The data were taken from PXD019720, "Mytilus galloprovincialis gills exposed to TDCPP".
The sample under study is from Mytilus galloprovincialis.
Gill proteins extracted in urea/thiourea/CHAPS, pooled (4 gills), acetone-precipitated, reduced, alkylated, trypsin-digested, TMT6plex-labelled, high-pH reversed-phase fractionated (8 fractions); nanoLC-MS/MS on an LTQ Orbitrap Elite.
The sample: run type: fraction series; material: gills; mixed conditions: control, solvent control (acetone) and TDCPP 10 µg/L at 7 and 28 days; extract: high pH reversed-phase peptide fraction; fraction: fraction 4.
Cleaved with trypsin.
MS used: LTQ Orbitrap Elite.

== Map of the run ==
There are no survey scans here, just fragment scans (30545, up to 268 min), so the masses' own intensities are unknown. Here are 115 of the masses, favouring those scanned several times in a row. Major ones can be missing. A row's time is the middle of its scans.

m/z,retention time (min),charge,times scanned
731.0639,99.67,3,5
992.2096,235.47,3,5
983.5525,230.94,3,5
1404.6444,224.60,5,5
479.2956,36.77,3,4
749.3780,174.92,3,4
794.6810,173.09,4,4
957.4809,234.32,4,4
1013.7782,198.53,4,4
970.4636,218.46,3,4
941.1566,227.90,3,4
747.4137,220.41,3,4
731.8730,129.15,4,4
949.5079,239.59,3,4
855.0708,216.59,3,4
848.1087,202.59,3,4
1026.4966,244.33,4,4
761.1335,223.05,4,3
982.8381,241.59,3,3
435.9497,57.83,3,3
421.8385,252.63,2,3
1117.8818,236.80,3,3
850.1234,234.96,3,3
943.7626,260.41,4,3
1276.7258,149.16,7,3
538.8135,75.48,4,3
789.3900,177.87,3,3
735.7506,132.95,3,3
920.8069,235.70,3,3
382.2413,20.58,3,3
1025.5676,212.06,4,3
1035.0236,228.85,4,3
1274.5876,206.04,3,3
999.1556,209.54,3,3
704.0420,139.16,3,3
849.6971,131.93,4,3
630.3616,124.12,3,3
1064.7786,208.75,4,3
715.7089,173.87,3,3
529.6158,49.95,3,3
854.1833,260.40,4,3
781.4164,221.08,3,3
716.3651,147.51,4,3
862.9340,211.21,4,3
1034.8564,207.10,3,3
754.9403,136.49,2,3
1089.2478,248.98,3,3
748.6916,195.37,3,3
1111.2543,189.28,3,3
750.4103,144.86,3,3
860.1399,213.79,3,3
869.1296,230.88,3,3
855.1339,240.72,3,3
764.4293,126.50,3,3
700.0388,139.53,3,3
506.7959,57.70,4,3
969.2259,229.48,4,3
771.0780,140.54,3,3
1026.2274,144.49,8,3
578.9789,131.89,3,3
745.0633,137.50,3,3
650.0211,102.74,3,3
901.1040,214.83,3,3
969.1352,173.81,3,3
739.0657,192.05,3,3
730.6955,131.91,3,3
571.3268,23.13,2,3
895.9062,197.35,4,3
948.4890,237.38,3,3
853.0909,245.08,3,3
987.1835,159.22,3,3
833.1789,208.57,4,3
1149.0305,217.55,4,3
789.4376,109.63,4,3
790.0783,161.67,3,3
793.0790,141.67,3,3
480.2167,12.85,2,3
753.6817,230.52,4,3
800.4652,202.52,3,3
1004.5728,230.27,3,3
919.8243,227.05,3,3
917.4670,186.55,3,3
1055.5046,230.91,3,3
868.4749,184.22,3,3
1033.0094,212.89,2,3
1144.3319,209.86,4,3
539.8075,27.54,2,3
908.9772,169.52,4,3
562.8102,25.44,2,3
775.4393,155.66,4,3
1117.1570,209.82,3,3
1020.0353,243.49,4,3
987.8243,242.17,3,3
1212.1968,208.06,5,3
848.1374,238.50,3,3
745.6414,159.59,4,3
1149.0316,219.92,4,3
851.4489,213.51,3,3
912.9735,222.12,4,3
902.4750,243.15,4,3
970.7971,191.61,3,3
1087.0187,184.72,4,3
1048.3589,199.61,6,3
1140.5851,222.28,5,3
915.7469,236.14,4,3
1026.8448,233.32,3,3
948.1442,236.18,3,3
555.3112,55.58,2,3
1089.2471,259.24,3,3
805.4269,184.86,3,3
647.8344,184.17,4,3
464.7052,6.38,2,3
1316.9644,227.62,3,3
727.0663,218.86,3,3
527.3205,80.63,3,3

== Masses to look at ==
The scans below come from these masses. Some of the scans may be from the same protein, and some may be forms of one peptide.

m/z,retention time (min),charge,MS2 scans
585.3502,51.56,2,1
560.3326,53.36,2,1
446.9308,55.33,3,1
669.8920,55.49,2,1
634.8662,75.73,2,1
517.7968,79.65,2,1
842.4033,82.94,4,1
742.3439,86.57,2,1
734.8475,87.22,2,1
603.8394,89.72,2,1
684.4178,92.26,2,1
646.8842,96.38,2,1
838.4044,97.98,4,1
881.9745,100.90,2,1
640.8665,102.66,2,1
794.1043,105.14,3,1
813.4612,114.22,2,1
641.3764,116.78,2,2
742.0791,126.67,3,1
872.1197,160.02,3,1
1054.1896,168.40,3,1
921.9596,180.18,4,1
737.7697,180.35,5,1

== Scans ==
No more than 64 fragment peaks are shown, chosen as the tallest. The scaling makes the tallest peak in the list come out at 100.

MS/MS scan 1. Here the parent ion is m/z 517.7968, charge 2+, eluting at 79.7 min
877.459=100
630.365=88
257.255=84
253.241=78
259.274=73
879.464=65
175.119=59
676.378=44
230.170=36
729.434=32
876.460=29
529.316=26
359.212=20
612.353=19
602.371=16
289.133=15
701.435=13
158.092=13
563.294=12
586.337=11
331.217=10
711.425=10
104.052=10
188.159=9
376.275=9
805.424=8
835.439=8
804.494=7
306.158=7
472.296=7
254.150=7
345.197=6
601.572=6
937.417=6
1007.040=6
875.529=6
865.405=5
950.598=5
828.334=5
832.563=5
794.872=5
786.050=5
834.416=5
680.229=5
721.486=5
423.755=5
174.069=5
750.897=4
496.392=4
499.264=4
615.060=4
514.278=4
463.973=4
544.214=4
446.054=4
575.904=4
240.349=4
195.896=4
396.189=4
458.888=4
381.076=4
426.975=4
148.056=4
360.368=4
Fragment matches: 175.119 (y1) | 306.158 (y2) | 563.294 (y5) | 676.378 (y6) | 359.212 (b1) | 472.296 (b2) | 529.316 (b3) | 630.365 (b4) | 729.434 (b5) | 158.092 (y1-NH3) | 289.133 (y2-NH3) | 612.353 (b4-H2O) | 711.425 (b5-H2O) | 331.217 (a1) | 602.371 (a4) | 701.435 (a5) | 104.052 (imm M) | 230.170 (tag ion)
Proposed sequence: [TMT6plex]-ELGTVMR (high, 99%)
From: Sulfhydryl light chain (MGAL_10B062531, A0A8B6FVU8)

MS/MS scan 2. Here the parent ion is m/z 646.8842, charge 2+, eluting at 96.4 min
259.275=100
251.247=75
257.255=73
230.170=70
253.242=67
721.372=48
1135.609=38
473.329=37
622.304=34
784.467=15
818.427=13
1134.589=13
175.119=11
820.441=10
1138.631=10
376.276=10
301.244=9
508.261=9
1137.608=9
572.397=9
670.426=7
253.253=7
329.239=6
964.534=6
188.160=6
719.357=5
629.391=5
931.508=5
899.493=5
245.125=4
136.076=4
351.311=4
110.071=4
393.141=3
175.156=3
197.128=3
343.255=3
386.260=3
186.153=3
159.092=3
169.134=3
Fragment matches: 376.276 (y1) | 473.329 (y2) | 572.397 (y3) | 964.534 (y7) | 329.239 (b1) | 386.260 (b2) | 721.372 (b5) | 820.441 (b6) | 301.244 (a1) | 136.076 (imm Y) | 230.170 (tag ion)
Proposed sequence: [TMT6plex]-VGGYDVPK[TMT6plex] (fairly high, 95%)
From: Steroid 21-hydroxylase (MGAL_10B020497, A0A8B6CKP9)
Probable co-eluting peptide: [TMT6plex]-YDNPVLVSR (2+, m/z 646.36): 175.119 (y1) | 508.261 (b2) | 622.304 (b3) | 670.426 (y6) | 719.357 (b4) | 784.467 (y7) | 818.427 (b5) | 899.493 (y8) | 931.508 (b6)

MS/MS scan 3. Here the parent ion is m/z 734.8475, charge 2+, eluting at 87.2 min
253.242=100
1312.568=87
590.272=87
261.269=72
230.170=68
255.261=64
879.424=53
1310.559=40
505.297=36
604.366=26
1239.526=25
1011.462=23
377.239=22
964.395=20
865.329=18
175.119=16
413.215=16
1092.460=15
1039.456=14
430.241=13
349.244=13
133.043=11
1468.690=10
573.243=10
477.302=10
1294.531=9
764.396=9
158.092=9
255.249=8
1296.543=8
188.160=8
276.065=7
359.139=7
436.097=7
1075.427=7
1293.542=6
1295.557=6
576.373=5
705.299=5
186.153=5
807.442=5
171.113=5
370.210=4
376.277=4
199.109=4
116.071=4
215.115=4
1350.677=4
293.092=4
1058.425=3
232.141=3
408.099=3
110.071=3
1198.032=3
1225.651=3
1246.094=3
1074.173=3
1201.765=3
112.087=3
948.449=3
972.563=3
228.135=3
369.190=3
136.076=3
Fragment matches: 175.119 (y1) | 232.141 (y2) | 430.241 (y4) | 590.272 (y5) | 705.299 (y6) | 865.329 (y7) | 964.395 (y8) | 1092.460 (y9) | 377.239 (b1) | 505.297 (b2) | 604.366 (b3) | 764.396 (b4) | 879.424 (b5) | 1039.456 (b6) | 158.092 (y1-NH3) | 215.115 (y2-NH3) | 413.215 (y4-NH3) | 573.243 (y5-NH3) | 1075.427 (y9-NH3) | 349.244 (a1) | 477.302 (a2) | 576.373 (a3) | 1011.462 (a6) | 1468.690 (parent) | 359.139 (int(C[Carbamidomethyl]PT)) | 436.097 (int(C[Carbamidomethyl]DC[Carbamidomethyl])) | 112.087 (imm R-NH3) | 133.043 (imm C(cam)) | 230.170 (tag ion)
Proposed sequence: [TMT6plex]-FQVC[Carbamidomethyl]DC[Carbamidomethyl]PTGR (high, 99%)
From: Uncharacterized protein (MGAL_10B085029, A0A8B6CNI5)

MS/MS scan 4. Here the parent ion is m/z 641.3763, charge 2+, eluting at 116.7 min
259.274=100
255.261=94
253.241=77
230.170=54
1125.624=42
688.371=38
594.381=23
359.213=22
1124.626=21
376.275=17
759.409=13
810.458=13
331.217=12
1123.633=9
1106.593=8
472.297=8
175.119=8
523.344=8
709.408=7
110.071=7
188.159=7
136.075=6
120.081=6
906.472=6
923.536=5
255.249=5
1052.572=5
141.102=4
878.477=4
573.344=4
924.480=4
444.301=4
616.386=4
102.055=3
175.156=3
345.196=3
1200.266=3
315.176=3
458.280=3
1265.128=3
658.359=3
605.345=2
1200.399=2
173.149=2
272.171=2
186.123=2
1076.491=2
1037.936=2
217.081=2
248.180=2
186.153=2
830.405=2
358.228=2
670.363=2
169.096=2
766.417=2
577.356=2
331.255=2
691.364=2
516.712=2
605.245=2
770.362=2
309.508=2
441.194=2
Fragment matches: 376.275 (y1) | 523.344 (y2) | 594.381 (y3) | 709.408 (y4) | 810.458 (y5) | 923.536 (y6) | 359.213 (b1) | 472.297 (b2) | 573.344 (b3) | 688.371 (b4) | 759.409 (b5) | 906.472 (b6) | 577.356 (y3-NH3) | 670.363 (b4-H2O) | 331.217 (a1) | 444.301 (a2) | 878.477 (a6) | 102.055 (imm E) | 120.081 (imm F) | 230.170 (tag ion)
Proposed sequence: [TMT6plex]-EITDAFK[TMT6plex] (fairly high, 95%)
From: Sulfhydryl light chain (MGAL_10B062531, A0A8B6FVU8)

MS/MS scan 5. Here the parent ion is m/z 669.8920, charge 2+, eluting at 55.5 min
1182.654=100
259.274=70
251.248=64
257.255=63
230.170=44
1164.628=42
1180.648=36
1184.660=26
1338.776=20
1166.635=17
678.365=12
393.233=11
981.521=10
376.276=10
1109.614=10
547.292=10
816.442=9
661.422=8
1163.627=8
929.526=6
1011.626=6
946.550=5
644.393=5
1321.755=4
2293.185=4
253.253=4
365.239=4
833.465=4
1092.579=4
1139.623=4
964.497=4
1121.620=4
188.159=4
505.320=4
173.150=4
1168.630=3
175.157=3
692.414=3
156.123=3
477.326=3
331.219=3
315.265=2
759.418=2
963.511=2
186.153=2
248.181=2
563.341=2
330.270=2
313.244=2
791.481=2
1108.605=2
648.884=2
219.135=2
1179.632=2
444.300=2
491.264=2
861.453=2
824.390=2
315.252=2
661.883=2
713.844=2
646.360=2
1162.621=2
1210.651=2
Fragment matches: 376.276 (y1) | 505.320 (y2) | 661.422 (y3) | 833.465 (y5) | 946.550 (y6) | 393.233 (b1) | 563.341 (b3) | 678.365 (b4) | 963.511 (b6) | 644.393 (y3-NH3) | 759.418 (y4-NH3) | 929.526 (y6-NH3) | 365.239 (a1) | 1338.776 (parent) | 230.170 (tag ion)
Proposed sequence: [TMT6plex]-YLGDREK[TMT6plex] (fairly high, 90%)
From: Uncharacterized protein (MGAL_10B083169, A0A8B6CU91)
Probable co-eluting peptide: [TMT6plex]-TTDVTNTK[TMT6plex] (2+, m/z 669.39): 477.326 (y2) | 547.292 (b3) | 646.360 (b4) | 692.414 (y4) | 791.481 (y5) | 861.453 (b6)

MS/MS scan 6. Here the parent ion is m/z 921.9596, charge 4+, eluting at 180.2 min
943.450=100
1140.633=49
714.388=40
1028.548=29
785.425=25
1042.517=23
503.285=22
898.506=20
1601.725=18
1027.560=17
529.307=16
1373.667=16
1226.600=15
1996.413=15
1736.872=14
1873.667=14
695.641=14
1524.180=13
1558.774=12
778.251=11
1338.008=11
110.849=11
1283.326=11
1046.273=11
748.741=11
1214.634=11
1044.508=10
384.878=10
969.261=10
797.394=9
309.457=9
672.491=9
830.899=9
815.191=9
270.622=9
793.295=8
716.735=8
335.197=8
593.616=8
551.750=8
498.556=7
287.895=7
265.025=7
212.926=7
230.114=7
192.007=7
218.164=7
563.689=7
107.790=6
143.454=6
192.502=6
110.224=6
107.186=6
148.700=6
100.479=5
Fragment matches: 529.307 (y5) | 785.425 (y8) | 898.506 (y9) | 1027.560 (y10) | 1140.633 (y11) | 503.285 (b2) | 714.388 (b4) | 943.450 (b6) | 1042.517 (b7) | 1558.774 (b12) | 1226.600 (b9-H2O) | 230.114 (int(TQ))
Proposed sequence: [TMT6plex]-IC[Carbamidomethyl]PNNDVTTQVSQEC[Carbamidomethyl]LDQNVLELAGQPGVTR (fairly high, 90%)
From: Chitin-binding type-4 domain-containing protein (MGAL_10B015000, A0A8B6E4C4)

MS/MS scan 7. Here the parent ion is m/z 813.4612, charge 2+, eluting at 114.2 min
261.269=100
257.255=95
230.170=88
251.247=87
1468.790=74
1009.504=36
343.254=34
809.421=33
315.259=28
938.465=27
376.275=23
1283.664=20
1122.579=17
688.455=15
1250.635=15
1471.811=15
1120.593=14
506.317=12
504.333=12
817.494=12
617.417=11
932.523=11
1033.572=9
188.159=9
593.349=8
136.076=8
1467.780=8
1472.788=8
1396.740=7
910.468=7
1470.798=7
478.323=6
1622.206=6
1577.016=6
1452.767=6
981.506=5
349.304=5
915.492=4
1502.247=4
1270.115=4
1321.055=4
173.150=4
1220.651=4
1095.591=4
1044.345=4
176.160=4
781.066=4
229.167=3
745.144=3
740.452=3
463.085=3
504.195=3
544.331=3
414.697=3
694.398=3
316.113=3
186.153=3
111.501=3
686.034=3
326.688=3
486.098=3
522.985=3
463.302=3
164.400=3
Fragment matches: 376.275 (y1) | 504.333 (y2) | 617.417 (y3) | 688.455 (y4) | 817.494 (y5) | 932.523 (y6) | 1033.572 (y7) | 1120.593 (y8) | 1283.664 (y9) | 343.254 (b1) | 506.317 (b2) | 593.349 (b3) | 694.398 (b4) | 809.421 (b5) | 938.465 (b6) | 1009.504 (b7) | 1122.579 (b8) | 1250.635 (b9) | 915.492 (y6-NH3) | 315.259 (a1) | 478.323 (a2) | 910.468 (a6) | 981.506 (a7) | 316.113 (int(DEA)) | 136.076 (imm Y) | 230.170 (tag ion)
Proposed sequence: [TMT6plex]-LYSTDEALQK[TMT6plex] (high, 99%)
From: Enoyl-CoA delta isomerase 1, mitochondrial (MGAL_10B027626, A0A8B6DKX6)

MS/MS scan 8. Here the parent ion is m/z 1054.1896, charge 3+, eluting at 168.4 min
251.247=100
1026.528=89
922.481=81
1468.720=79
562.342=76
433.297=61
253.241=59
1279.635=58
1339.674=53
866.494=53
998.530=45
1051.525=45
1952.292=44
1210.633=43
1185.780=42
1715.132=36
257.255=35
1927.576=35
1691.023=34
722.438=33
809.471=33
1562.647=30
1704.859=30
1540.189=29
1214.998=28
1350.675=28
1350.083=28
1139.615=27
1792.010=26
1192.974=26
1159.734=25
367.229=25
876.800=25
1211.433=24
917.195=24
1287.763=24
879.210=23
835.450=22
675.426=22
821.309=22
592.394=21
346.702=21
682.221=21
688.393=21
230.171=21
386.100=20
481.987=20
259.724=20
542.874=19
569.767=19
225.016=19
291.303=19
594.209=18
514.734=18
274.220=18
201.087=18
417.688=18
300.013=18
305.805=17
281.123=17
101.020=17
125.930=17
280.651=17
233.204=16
Fragment matches: 433.297 (y2) | 562.342 (y3) | 675.426 (y4) | 835.450 (y5) | 922.481 (y6) | 1051.525 (y7) | 1279.635 (y9) | 1350.675 (y10) | 367.229 (b1) | 722.438 (b4) | 809.471 (b5) | 866.494 (b6) | 1026.528 (b7) | 1139.615 (b8) | 1210.633 (b9) | 1339.674 (b10) | 1468.720 (b11) | 998.530 (a7) | 201.087 (int(AE)) | 230.171 (tag ion)
Proposed sequence: [TMT6plex]-HLLESGC[Carbamidomethyl]LAEEVENADIESC[Carbamidomethyl]IEGK[TMT6plex] (high, 99%)
From: Uncharacterized protein (MGAL_10B083169, A0A8B6CU91)

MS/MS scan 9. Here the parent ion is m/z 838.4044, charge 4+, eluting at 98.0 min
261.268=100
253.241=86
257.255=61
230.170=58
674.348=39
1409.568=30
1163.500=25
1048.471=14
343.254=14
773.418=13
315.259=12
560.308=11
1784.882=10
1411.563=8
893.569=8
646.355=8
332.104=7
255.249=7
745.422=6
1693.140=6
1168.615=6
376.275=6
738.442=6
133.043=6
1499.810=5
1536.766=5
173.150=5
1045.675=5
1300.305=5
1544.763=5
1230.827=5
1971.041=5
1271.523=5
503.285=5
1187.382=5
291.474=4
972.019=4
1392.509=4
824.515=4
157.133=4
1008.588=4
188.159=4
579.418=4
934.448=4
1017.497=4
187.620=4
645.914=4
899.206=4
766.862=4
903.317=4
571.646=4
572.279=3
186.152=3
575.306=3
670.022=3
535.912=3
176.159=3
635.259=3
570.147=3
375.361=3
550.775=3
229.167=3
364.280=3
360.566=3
Fragment matches: 376.275 (y1) | 893.569 (y3) | 1008.588 (y4) | 1168.615 (y5) | 343.254 (b1) | 503.285 (b2) | 560.308 (b3) | 674.348 (b4) | 773.418 (b5) | 1048.471 (b7) | 1163.500 (b8) | 1409.568 (b10) | 315.259 (a1) | 646.355 (a4) | 745.422 (a5) | 332.104 (int(C[Carbamidomethyl]GN)) | 133.043 (imm C(cam)) | 230.170 (tag ion)
Proposed sequence: [TMT6plex]-IC[Carbamidomethyl]GNVC[Carbamidomethyl]DDMDGTEK[TMT6plex]EC[Carbamidomethyl]DC[Carbamidomethyl]K[TMT6plex]K[TMT6plex] (high, 99%)
From: Uncharacterized protein (MGAL_10B083169, A0A8B6CU91)

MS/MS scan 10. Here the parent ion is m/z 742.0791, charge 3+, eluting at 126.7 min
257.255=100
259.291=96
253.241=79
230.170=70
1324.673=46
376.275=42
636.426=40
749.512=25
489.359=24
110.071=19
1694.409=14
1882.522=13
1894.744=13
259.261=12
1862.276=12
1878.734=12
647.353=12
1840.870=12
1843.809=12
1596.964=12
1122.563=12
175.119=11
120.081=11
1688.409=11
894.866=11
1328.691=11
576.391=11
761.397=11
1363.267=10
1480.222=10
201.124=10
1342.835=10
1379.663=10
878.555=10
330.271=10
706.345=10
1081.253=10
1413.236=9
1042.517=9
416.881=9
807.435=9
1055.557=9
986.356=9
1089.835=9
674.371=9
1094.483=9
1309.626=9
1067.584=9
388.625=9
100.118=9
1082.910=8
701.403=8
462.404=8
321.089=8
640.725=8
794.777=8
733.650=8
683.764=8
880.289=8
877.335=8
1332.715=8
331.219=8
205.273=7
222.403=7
Fragment matches: 376.275 (y1) | 489.359 (y2) | 636.426 (y3) | 749.512 (y4) | 878.555 (y5) | 647.353 (b4) | 761.397 (b5) | 120.081 (imm F) | 230.170 (tag ion)
Proposed sequence: SSDK[TMT6plex]NQTLNEELFLK[TMT6plex] (high, 99%)
From: Kindlin 2 (MGAL_10B024058, A0A8B6HSW4)

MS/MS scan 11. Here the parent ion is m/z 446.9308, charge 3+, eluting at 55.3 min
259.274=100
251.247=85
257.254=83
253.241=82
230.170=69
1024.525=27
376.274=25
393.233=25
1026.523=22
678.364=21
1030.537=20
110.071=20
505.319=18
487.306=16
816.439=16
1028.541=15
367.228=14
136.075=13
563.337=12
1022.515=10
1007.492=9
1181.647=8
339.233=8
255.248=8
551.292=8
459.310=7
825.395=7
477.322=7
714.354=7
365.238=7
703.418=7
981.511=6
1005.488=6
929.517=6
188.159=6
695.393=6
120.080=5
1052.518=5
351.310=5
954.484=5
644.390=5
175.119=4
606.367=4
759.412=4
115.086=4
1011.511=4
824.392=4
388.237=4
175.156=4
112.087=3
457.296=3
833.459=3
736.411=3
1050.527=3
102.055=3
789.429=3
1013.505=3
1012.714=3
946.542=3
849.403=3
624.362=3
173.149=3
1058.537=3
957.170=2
Same neutral mass as scan 5, at another charge and at about the same time. Recurring here: that scan's b1, b3, b4, y1, y2, y5 and y6.
Fragment matches: 376.274 (y1) | 505.319 (y2) | 833.459 (y5) | 946.542 (y6) | 393.233 (b1) | 563.337 (b3) | 678.364 (b4) | 487.306 (y2-H2O) | 644.390 (y3-NH3) | 759.412 (y4-NH3) | 816.439 (y5-NH3) | 929.517 (y6-NH3) | 365.238 (a1) | 102.055 (imm E) | 112.087 (imm R-NH3) | 136.075 (imm Y) | 230.170 (tag ion)
Proposed sequence: [TMT6plex]-YLGDREK[TMT6plex] (high, 99%)
From: Uncharacterized protein (MGAL_10B083169, A0A8B6CU91)

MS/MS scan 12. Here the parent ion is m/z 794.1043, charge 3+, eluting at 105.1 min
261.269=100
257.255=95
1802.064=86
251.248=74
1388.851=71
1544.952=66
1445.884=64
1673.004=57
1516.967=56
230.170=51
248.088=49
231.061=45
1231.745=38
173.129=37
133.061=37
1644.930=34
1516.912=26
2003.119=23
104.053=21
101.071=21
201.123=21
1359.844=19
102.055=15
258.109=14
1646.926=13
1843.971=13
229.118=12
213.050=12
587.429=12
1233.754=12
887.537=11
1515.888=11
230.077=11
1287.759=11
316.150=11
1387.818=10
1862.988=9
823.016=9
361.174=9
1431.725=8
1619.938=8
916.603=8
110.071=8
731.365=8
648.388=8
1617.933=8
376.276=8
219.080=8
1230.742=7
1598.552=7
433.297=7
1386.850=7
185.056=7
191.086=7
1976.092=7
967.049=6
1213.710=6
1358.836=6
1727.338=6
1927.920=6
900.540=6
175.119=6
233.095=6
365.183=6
Fragment matches: 133.061 (y1) | 248.088 (y2) | 361.174 (y3) | 587.429 (b1) | 1388.851 (b6) | 1445.884 (b7) | 1544.952 (b8) | 1673.004 (b9) | 1802.064 (b10) | 967.049 (b11^2+) | 230.077 (y2-H2O) | 231.061 (y2-NH3) | 2003.119 (b12-NH3) | 1516.967 (a8) | 316.150 (int(VTD)) | 101.071 (imm Q) | 102.055 (imm E) | 104.053 (imm M) | 230.170 (tag ion)
Proposed sequence: [TMT6plex]-K[TMT6plex]K[TMT6plex]EVTDGVQEMSLDN (high, 99%)
From: serine--tRNA ligase (MGAL_10B017460, A0A8B6DXE5)

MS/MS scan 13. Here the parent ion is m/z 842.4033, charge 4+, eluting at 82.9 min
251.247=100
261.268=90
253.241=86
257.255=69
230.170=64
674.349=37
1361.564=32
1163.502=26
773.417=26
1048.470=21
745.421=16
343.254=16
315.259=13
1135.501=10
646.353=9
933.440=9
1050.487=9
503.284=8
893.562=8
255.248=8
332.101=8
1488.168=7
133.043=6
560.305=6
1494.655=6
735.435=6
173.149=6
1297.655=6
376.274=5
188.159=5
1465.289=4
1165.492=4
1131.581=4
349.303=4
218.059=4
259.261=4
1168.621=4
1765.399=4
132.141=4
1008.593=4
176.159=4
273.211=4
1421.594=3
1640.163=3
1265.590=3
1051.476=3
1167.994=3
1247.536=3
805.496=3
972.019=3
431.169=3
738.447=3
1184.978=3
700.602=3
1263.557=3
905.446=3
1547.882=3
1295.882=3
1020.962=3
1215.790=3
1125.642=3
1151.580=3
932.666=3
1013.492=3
Relative to scan 9, this peptide measures about 16.00 Da heavier. Recurring here: scan 9's b4, b5, b7, b8, y1, y3, y4 and y5.
Fragment matches: 376.274 (y1) | 893.562 (y3) | 1008.593 (y4) | 1168.621 (y5) | 1297.655 (y6) | 343.254 (b1) | 503.284 (b2) | 560.305 (b3) | 674.349 (b4) | 773.417 (b5) | 933.440 (b6) | 1048.470 (b7) | 1163.502 (b8) | 1361.564 (b10-CH4SO) | 315.259 (a1) | 646.353 (a4) | 745.421 (a5) | 905.446 (a6) | 1135.501 (a8) | 332.101 (int(C[Carbamidomethyl]GN)) | 431.169 (int(C[Carbamidomethyl]GNV)) | 133.043 (imm C(cam)) | 230.170 (tag ion)
Proposed sequence: [TMT6plex]-IC[Carbamidomethyl]GNVC[Carbamidomethyl]DDM[Oxidation]DGTEK[TMT6plex]EC[Carbamidomethyl]DC[Carbamidomethyl]K[TMT6plex]K[TMT6plex] (high, 99%)
From: Uncharacterized protein (MGAL_10B083169, A0A8B6CU91)

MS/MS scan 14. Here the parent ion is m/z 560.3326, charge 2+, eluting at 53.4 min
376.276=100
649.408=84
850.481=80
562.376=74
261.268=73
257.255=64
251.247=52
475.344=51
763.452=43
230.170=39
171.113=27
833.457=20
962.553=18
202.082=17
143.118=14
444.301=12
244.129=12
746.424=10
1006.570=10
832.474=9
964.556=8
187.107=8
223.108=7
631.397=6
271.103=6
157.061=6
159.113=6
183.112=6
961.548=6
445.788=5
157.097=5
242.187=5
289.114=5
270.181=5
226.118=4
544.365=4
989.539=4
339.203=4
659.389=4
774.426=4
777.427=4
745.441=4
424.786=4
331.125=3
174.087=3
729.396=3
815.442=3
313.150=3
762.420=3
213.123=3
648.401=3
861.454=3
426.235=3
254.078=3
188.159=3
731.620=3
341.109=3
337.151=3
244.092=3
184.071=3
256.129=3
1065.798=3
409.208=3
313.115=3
Fragment matches: none made
Proposed sequence: not identified

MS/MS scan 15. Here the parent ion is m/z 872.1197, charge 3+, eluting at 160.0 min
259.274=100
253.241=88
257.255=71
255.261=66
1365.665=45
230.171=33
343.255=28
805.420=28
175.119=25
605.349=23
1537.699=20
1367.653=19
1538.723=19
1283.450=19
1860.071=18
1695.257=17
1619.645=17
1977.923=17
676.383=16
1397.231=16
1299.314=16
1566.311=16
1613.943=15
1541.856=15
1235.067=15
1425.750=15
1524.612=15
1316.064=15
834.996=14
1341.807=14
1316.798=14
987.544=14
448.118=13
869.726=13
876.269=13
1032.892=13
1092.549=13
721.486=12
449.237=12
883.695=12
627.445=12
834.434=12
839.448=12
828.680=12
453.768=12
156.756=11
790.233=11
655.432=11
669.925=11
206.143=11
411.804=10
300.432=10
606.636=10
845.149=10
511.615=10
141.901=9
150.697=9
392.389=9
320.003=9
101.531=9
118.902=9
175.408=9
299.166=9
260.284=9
Fragment matches: 175.119 (y1) | 676.383 (y6) | 805.420 (y7) | 1365.665 (y13) | 1537.699 (y15) | 343.255 (b1) | 605.349 (b3) | 839.448 (b12-NH3^2+) | 230.171 (tag ion)
Proposed sequence: [TMT6plex]-LFDK[TMT6plex]DGDGSISTDELGTVMR (fairly high, 90%)
From: a variant or close relative of Sulfhydryl light chain (MGAL_10B062531, A0A8B6FVU8)

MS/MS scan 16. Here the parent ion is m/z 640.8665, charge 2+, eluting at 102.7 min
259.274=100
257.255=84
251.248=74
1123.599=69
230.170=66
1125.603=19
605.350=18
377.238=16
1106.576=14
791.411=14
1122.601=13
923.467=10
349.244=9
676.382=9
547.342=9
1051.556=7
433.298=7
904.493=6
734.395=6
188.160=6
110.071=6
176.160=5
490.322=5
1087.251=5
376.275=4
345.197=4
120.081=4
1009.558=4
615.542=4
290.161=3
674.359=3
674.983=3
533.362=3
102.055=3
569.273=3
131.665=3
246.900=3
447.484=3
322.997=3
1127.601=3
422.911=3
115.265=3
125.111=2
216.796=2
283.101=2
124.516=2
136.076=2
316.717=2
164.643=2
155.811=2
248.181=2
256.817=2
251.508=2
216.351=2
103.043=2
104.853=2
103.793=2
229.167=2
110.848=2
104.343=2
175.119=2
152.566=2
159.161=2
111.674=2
Fragment matches: 376.275 (y1) | 433.298 (y2) | 547.342 (y3) | 676.382 (y4) | 791.411 (y5) | 904.493 (y6) | 377.238 (b1) | 490.322 (b2) | 605.350 (b3) | 734.395 (b4) | 349.244 (a1) | 102.055 (imm E) | 120.081 (imm F) | 230.170 (tag ion)
Proposed sequence: [TMT6plex]-FLDENGK[TMT6plex] (fairly high, 95%)
From: Steroid 21-hydroxylase (MGAL_10B020497, A0A8B6CKP9)

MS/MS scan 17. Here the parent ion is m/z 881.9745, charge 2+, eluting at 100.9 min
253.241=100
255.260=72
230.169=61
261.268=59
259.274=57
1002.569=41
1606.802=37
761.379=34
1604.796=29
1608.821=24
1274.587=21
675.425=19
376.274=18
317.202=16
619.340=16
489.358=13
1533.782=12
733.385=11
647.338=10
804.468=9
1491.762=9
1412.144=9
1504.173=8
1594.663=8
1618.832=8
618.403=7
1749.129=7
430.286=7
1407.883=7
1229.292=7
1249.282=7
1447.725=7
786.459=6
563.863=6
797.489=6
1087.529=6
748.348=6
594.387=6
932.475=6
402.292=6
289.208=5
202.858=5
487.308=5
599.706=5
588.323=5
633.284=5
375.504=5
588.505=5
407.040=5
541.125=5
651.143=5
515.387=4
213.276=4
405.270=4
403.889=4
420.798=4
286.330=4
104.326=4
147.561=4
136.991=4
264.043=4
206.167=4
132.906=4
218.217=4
Fragment matches: 376.274 (y1) | 489.358 (y2) | 618.403 (y3) | 675.425 (y4) | 804.468 (y5) | 1002.569 (y7) | 317.202 (b1) | 430.286 (b2) | 487.308 (b3) | 647.338 (b4) | 761.379 (b5) | 1274.587 (b10) | 786.459 (y5-H2O) | 289.208 (a1) | 402.292 (a2) | 619.340 (a4) | 733.385 (a5) | 230.169 (tag ion)
Proposed sequence: [TMT6plex]-SLGC[Carbamidomethyl]NPTEGELK[TMT6plex] (high, 99%)
From: a variant or close relative of Sulfhydryl light chain (MGAL_10B062531, A0A8B6FVU8)

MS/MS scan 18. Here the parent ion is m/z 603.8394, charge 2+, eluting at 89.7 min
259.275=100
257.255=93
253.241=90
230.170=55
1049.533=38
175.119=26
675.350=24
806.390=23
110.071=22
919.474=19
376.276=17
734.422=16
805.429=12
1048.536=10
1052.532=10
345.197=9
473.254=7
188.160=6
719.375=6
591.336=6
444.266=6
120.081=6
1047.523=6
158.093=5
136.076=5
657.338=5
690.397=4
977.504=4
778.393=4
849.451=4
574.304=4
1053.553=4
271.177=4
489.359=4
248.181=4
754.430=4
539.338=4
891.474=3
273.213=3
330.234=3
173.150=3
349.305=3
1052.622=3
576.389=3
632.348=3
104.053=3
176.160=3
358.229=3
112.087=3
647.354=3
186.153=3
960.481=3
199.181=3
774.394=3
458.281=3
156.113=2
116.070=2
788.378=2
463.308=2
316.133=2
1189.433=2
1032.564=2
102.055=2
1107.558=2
Fragment matches: 175.119 (y1) | 734.422 (y6) | 849.451 (y7) | 358.229 (b1) | 473.254 (b2) | 574.304 (b3) | 675.350 (b4) | 806.390 (b5) | 919.474 (b6) | 1032.564 (b7) | 158.093 (y1-NH3) | 271.177 (y2-NH3) | 657.338 (b4-H2O) | 788.378 (b5-H2O) | 330.234 (a1) | 647.354 (a4) | 778.393 (a5) | 891.474 (a6) | 104.053 (imm M) | 112.087 (imm R-NH3) | 230.170 (tag ion)
Proposed sequence: [TMT6plex]-QDTTMLIR (high, 99%)
From: Lymphocyte cytosolic protein 2 (MGAL_10B042320, A0A8B6F2D5)

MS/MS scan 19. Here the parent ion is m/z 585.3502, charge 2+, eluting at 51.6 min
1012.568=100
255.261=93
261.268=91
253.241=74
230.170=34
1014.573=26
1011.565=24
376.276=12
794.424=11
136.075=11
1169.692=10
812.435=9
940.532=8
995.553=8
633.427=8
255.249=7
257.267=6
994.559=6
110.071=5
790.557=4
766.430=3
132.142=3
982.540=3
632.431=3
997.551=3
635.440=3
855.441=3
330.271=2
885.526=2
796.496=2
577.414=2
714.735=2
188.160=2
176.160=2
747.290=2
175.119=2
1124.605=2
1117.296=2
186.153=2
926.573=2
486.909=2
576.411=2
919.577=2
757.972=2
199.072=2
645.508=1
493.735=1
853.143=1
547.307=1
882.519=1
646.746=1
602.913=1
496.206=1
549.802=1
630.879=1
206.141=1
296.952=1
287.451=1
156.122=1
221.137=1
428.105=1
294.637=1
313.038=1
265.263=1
Fragment matches: none made
Proposed sequence: not identified

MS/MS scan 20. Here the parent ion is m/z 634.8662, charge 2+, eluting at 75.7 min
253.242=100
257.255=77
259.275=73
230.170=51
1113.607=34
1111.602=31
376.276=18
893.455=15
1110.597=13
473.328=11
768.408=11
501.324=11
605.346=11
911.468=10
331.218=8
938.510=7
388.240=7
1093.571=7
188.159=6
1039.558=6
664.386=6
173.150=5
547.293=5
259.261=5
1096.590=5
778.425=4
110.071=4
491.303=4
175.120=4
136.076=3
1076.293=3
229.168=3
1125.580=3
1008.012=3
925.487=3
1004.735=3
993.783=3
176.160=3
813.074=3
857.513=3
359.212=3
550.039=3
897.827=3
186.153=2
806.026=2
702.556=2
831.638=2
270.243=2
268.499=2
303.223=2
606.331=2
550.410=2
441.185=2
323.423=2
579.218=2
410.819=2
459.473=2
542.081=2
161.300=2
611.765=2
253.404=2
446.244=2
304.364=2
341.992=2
Fragment matches: 376.276 (y1) | 491.303 (y2) | 605.346 (y3) | 768.408 (y4) | 938.510 (y6) | 331.218 (b1) | 388.240 (b2) | 501.324 (b3) | 664.386 (b4) | 778.425 (b5) | 893.455 (b6) | 303.223 (a1) | 473.328 (a3) | 136.076 (imm Y) | 230.170 (tag ion)
Proposed sequence: [TMT6plex]-TGLYNDK[TMT6plex] (high, 99%)
From: Uncharacterized protein (MGAL_10B045582, A0A8B6F658)

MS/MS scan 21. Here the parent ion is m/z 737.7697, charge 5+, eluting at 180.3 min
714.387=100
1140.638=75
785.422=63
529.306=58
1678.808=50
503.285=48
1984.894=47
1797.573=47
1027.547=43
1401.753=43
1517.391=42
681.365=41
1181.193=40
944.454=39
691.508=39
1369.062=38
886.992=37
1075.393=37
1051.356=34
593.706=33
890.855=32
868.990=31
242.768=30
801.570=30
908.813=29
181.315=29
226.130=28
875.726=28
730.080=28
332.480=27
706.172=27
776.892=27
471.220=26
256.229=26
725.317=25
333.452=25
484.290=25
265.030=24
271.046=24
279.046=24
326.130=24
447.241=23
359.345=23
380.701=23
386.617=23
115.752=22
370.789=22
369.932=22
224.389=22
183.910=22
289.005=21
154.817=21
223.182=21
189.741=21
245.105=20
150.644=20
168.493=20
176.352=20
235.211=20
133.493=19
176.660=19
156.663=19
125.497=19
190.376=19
Same neutral mass as scan 6, in a different charge state and at about the same time. Shared peaks include scan 6's b2, b4, y5, y8, y10 and y11.
Fragment matches: 529.306 (y5) | 785.422 (y8) | 1027.547 (y10) | 1140.638 (y11) | 503.285 (b2) | 714.387 (b4)
Proposed sequence: [TMT6plex]-IC[Carbamidomethyl]PNNDVTTQVSQEC[Carbamidomethyl]LDQNVLELAGQPGVTR (low, 60%)
From: Chitin-binding type-4 domain-containing protein (MGAL_10B015000, A0A8B6E4C4), if the peptide is right

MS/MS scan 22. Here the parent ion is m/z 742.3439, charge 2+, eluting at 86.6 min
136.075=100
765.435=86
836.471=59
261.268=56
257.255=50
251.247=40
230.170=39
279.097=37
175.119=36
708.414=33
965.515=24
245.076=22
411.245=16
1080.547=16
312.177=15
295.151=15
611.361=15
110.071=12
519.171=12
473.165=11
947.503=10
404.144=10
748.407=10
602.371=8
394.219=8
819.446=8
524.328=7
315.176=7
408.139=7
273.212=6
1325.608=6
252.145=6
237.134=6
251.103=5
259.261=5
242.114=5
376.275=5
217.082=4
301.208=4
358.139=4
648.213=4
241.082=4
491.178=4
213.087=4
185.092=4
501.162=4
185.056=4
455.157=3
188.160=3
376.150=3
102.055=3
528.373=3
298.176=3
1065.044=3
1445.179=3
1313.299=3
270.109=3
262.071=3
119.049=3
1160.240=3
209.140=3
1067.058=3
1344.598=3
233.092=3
Fragment matches: none made
Proposed sequence: not identified

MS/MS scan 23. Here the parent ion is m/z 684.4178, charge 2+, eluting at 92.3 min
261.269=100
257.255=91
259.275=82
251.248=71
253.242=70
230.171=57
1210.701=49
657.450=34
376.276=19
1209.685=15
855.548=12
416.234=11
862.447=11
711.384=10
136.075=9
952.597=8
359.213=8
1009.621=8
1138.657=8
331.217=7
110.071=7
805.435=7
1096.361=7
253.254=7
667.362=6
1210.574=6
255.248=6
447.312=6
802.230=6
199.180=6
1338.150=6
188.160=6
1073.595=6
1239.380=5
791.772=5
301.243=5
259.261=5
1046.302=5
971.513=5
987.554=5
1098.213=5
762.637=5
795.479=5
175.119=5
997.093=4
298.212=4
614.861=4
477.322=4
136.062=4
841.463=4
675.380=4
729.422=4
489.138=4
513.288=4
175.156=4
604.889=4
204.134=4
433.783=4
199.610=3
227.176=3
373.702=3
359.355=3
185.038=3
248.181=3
Fragment matches: 376.276 (y1) | 447.312 (y2) | 657.450 (y4) | 855.548 (y6) | 952.597 (y7) | 1009.621 (y8) | 359.213 (b1) | 416.234 (b2) | 513.288 (b3) | 711.384 (b5) | 331.217 (a1) | 230.171 (tag ion)
Proposed sequence: [TMT6plex]-EGPPTPLAK[TMT6plex] (fairly high, 90%)
From: Lymphocyte cytosolic protein 2 (MGAL_10B042320, A0A8B6F2D5)

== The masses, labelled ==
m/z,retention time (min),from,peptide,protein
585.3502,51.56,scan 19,not assigned,-
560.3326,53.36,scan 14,not assigned,-
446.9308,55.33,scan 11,[TMT6plex]-YLGDREK[TMT6plex],Uncharacterized protein (A0A8B6CU91)
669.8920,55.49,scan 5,[TMT6plex]-YLGDREK[TMT6plex],Uncharacterized protein (A0A8B6CU91)
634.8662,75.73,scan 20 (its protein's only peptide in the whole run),[TMT6plex]-TGLYNDK[TMT6plex],Uncharacterized protein (A0A8B6F658) (rests on one peptide)
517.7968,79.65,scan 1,[TMT6plex]-ELGTVMR,Sulfhydryl light chain (A0A8B6FVU8)
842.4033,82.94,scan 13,[TMT6plex]-IC[Carbamidomethyl]GNVC[Carbamidomethyl]DDM[Oxidation]DGTEK[TMT6plex]EC[Carbamidomethyl]DC[Carbamidomethyl]K[TMT6plex]K[TMT6plex],Uncharacterized protein (A0A8B6CU91)
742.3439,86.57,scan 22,not assigned,-
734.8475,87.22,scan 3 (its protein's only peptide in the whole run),[TMT6plex]-FQVC[Carbamidomethyl]DC[Carbamidomethyl]PTGR,Uncharacterized protein (A0A8B6CNI5) (rests on one peptide)
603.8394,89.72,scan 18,[TMT6plex]-QDTTMLIR,Lymphocyte cytosolic protein 2 (A0A8B6F2D5)
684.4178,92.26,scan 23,[TMT6plex]-EGPPTPLAK[TMT6plex],Lymphocyte cytosolic protein 2 (A0A8B6F2D5)
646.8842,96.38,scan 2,[TMT6plex]-VGGYDVPK[TMT6plex],Steroid 21-hydroxylase (A0A8B6CKP9)
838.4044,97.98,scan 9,[TMT6plex]-IC[Carbamidomethyl]GNVC[Carbamidomethyl]DDMDGTEK[TMT6plex]EC[Carbamidomethyl]DC[Carbamidomethyl]K[TMT6plex]K[TMT6plex],Uncharacterized protein (A0A8B6CU91)
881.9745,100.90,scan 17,[TMT6plex]-SLGC[Carbamidomethyl]NPTEGELK[TMT6plex],a variant or close relative of Sulfhydryl light chain (A0A8B6FVU8)
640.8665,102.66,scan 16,[TMT6plex]-FLDENGK[TMT6plex],Steroid 21-hydroxylase (A0A8B6CKP9)
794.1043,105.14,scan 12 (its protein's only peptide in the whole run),[TMT6plex]-K[TMT6plex]K[TMT6plex]EVTDGVQEMSLDN,serine--tRNA ligase (A0A8B6DXE5) (rests on one peptide)
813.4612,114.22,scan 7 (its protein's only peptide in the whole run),[TMT6plex]-LYSTDEALQK[TMT6plex],"Enoyl-CoA delta isomerase 1, mitochondrial (A0A8B6DKX6) (rests on one peptide)"
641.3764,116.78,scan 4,[TMT6plex]-EITDAFK[TMT6plex],Sulfhydryl light chain (A0A8B6FVU8)
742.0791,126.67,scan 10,SSDK[TMT6plex]NQTLNEELFLK[TMT6plex],Kindlin 2 (A0A8B6HSW4)
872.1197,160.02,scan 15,[TMT6plex]-LFDK[TMT6plex]DGDGSISTDELGTVMR,a variant or close relative of Sulfhydryl light chain (A0A8B6FVU8)
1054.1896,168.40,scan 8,[TMT6plex]-HLLESGC[Carbamidomethyl]LAEEVENADIESC[Carbamidomethyl]IEGK[TMT6plex],Uncharacterized protein (A0A8B6CU91)
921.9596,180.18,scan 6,[TMT6plex]-IC[Carbamidomethyl]PNNDVTTQVSQEC[Carbamidomethyl]LDQNVLELAGQPGVTR,Chitin-binding type-4 domain-containing protein (A0A8B6E4C4)
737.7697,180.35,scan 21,[TMT6plex]-IC[Carbamidomethyl]PNNDVTTQVSQEC[Carbamidomethyl]LDQNVLELAGQPGVTR (uncertain),"Chitin-binding type-4 domain-containing protein (A0A8B6E4C4), if the peptide is right"

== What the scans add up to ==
- Scans 1, 4, 15 and 17: 4 peptides of Sulfhydryl light chain (MGAL_10B062531, A0A8B6FVU8) or of its close relatives.
- Scans 2 and 16: 2 peptides of Steroid 21-hydroxylase (MGAL_10B020497, A0A8B6CKP9). These scans cover residues 402-409 and 438-444 of its 519 residues.
- Scans 5, 8, 9, 11 and 13: 3 peptides of Uncharacterized protein (MGAL_10B083169, A0A8B6CU91). These scans cover residues 65-71, 144-167 and 171-190 of its 242 residues.
- Scans 18 and 23: 2 peptides of Lymphocyte cytosolic protein 2 (MGAL_10B042320, A0A8B6F2D5). These scans cover residues 285-293 and 512-519 of its 523 residues.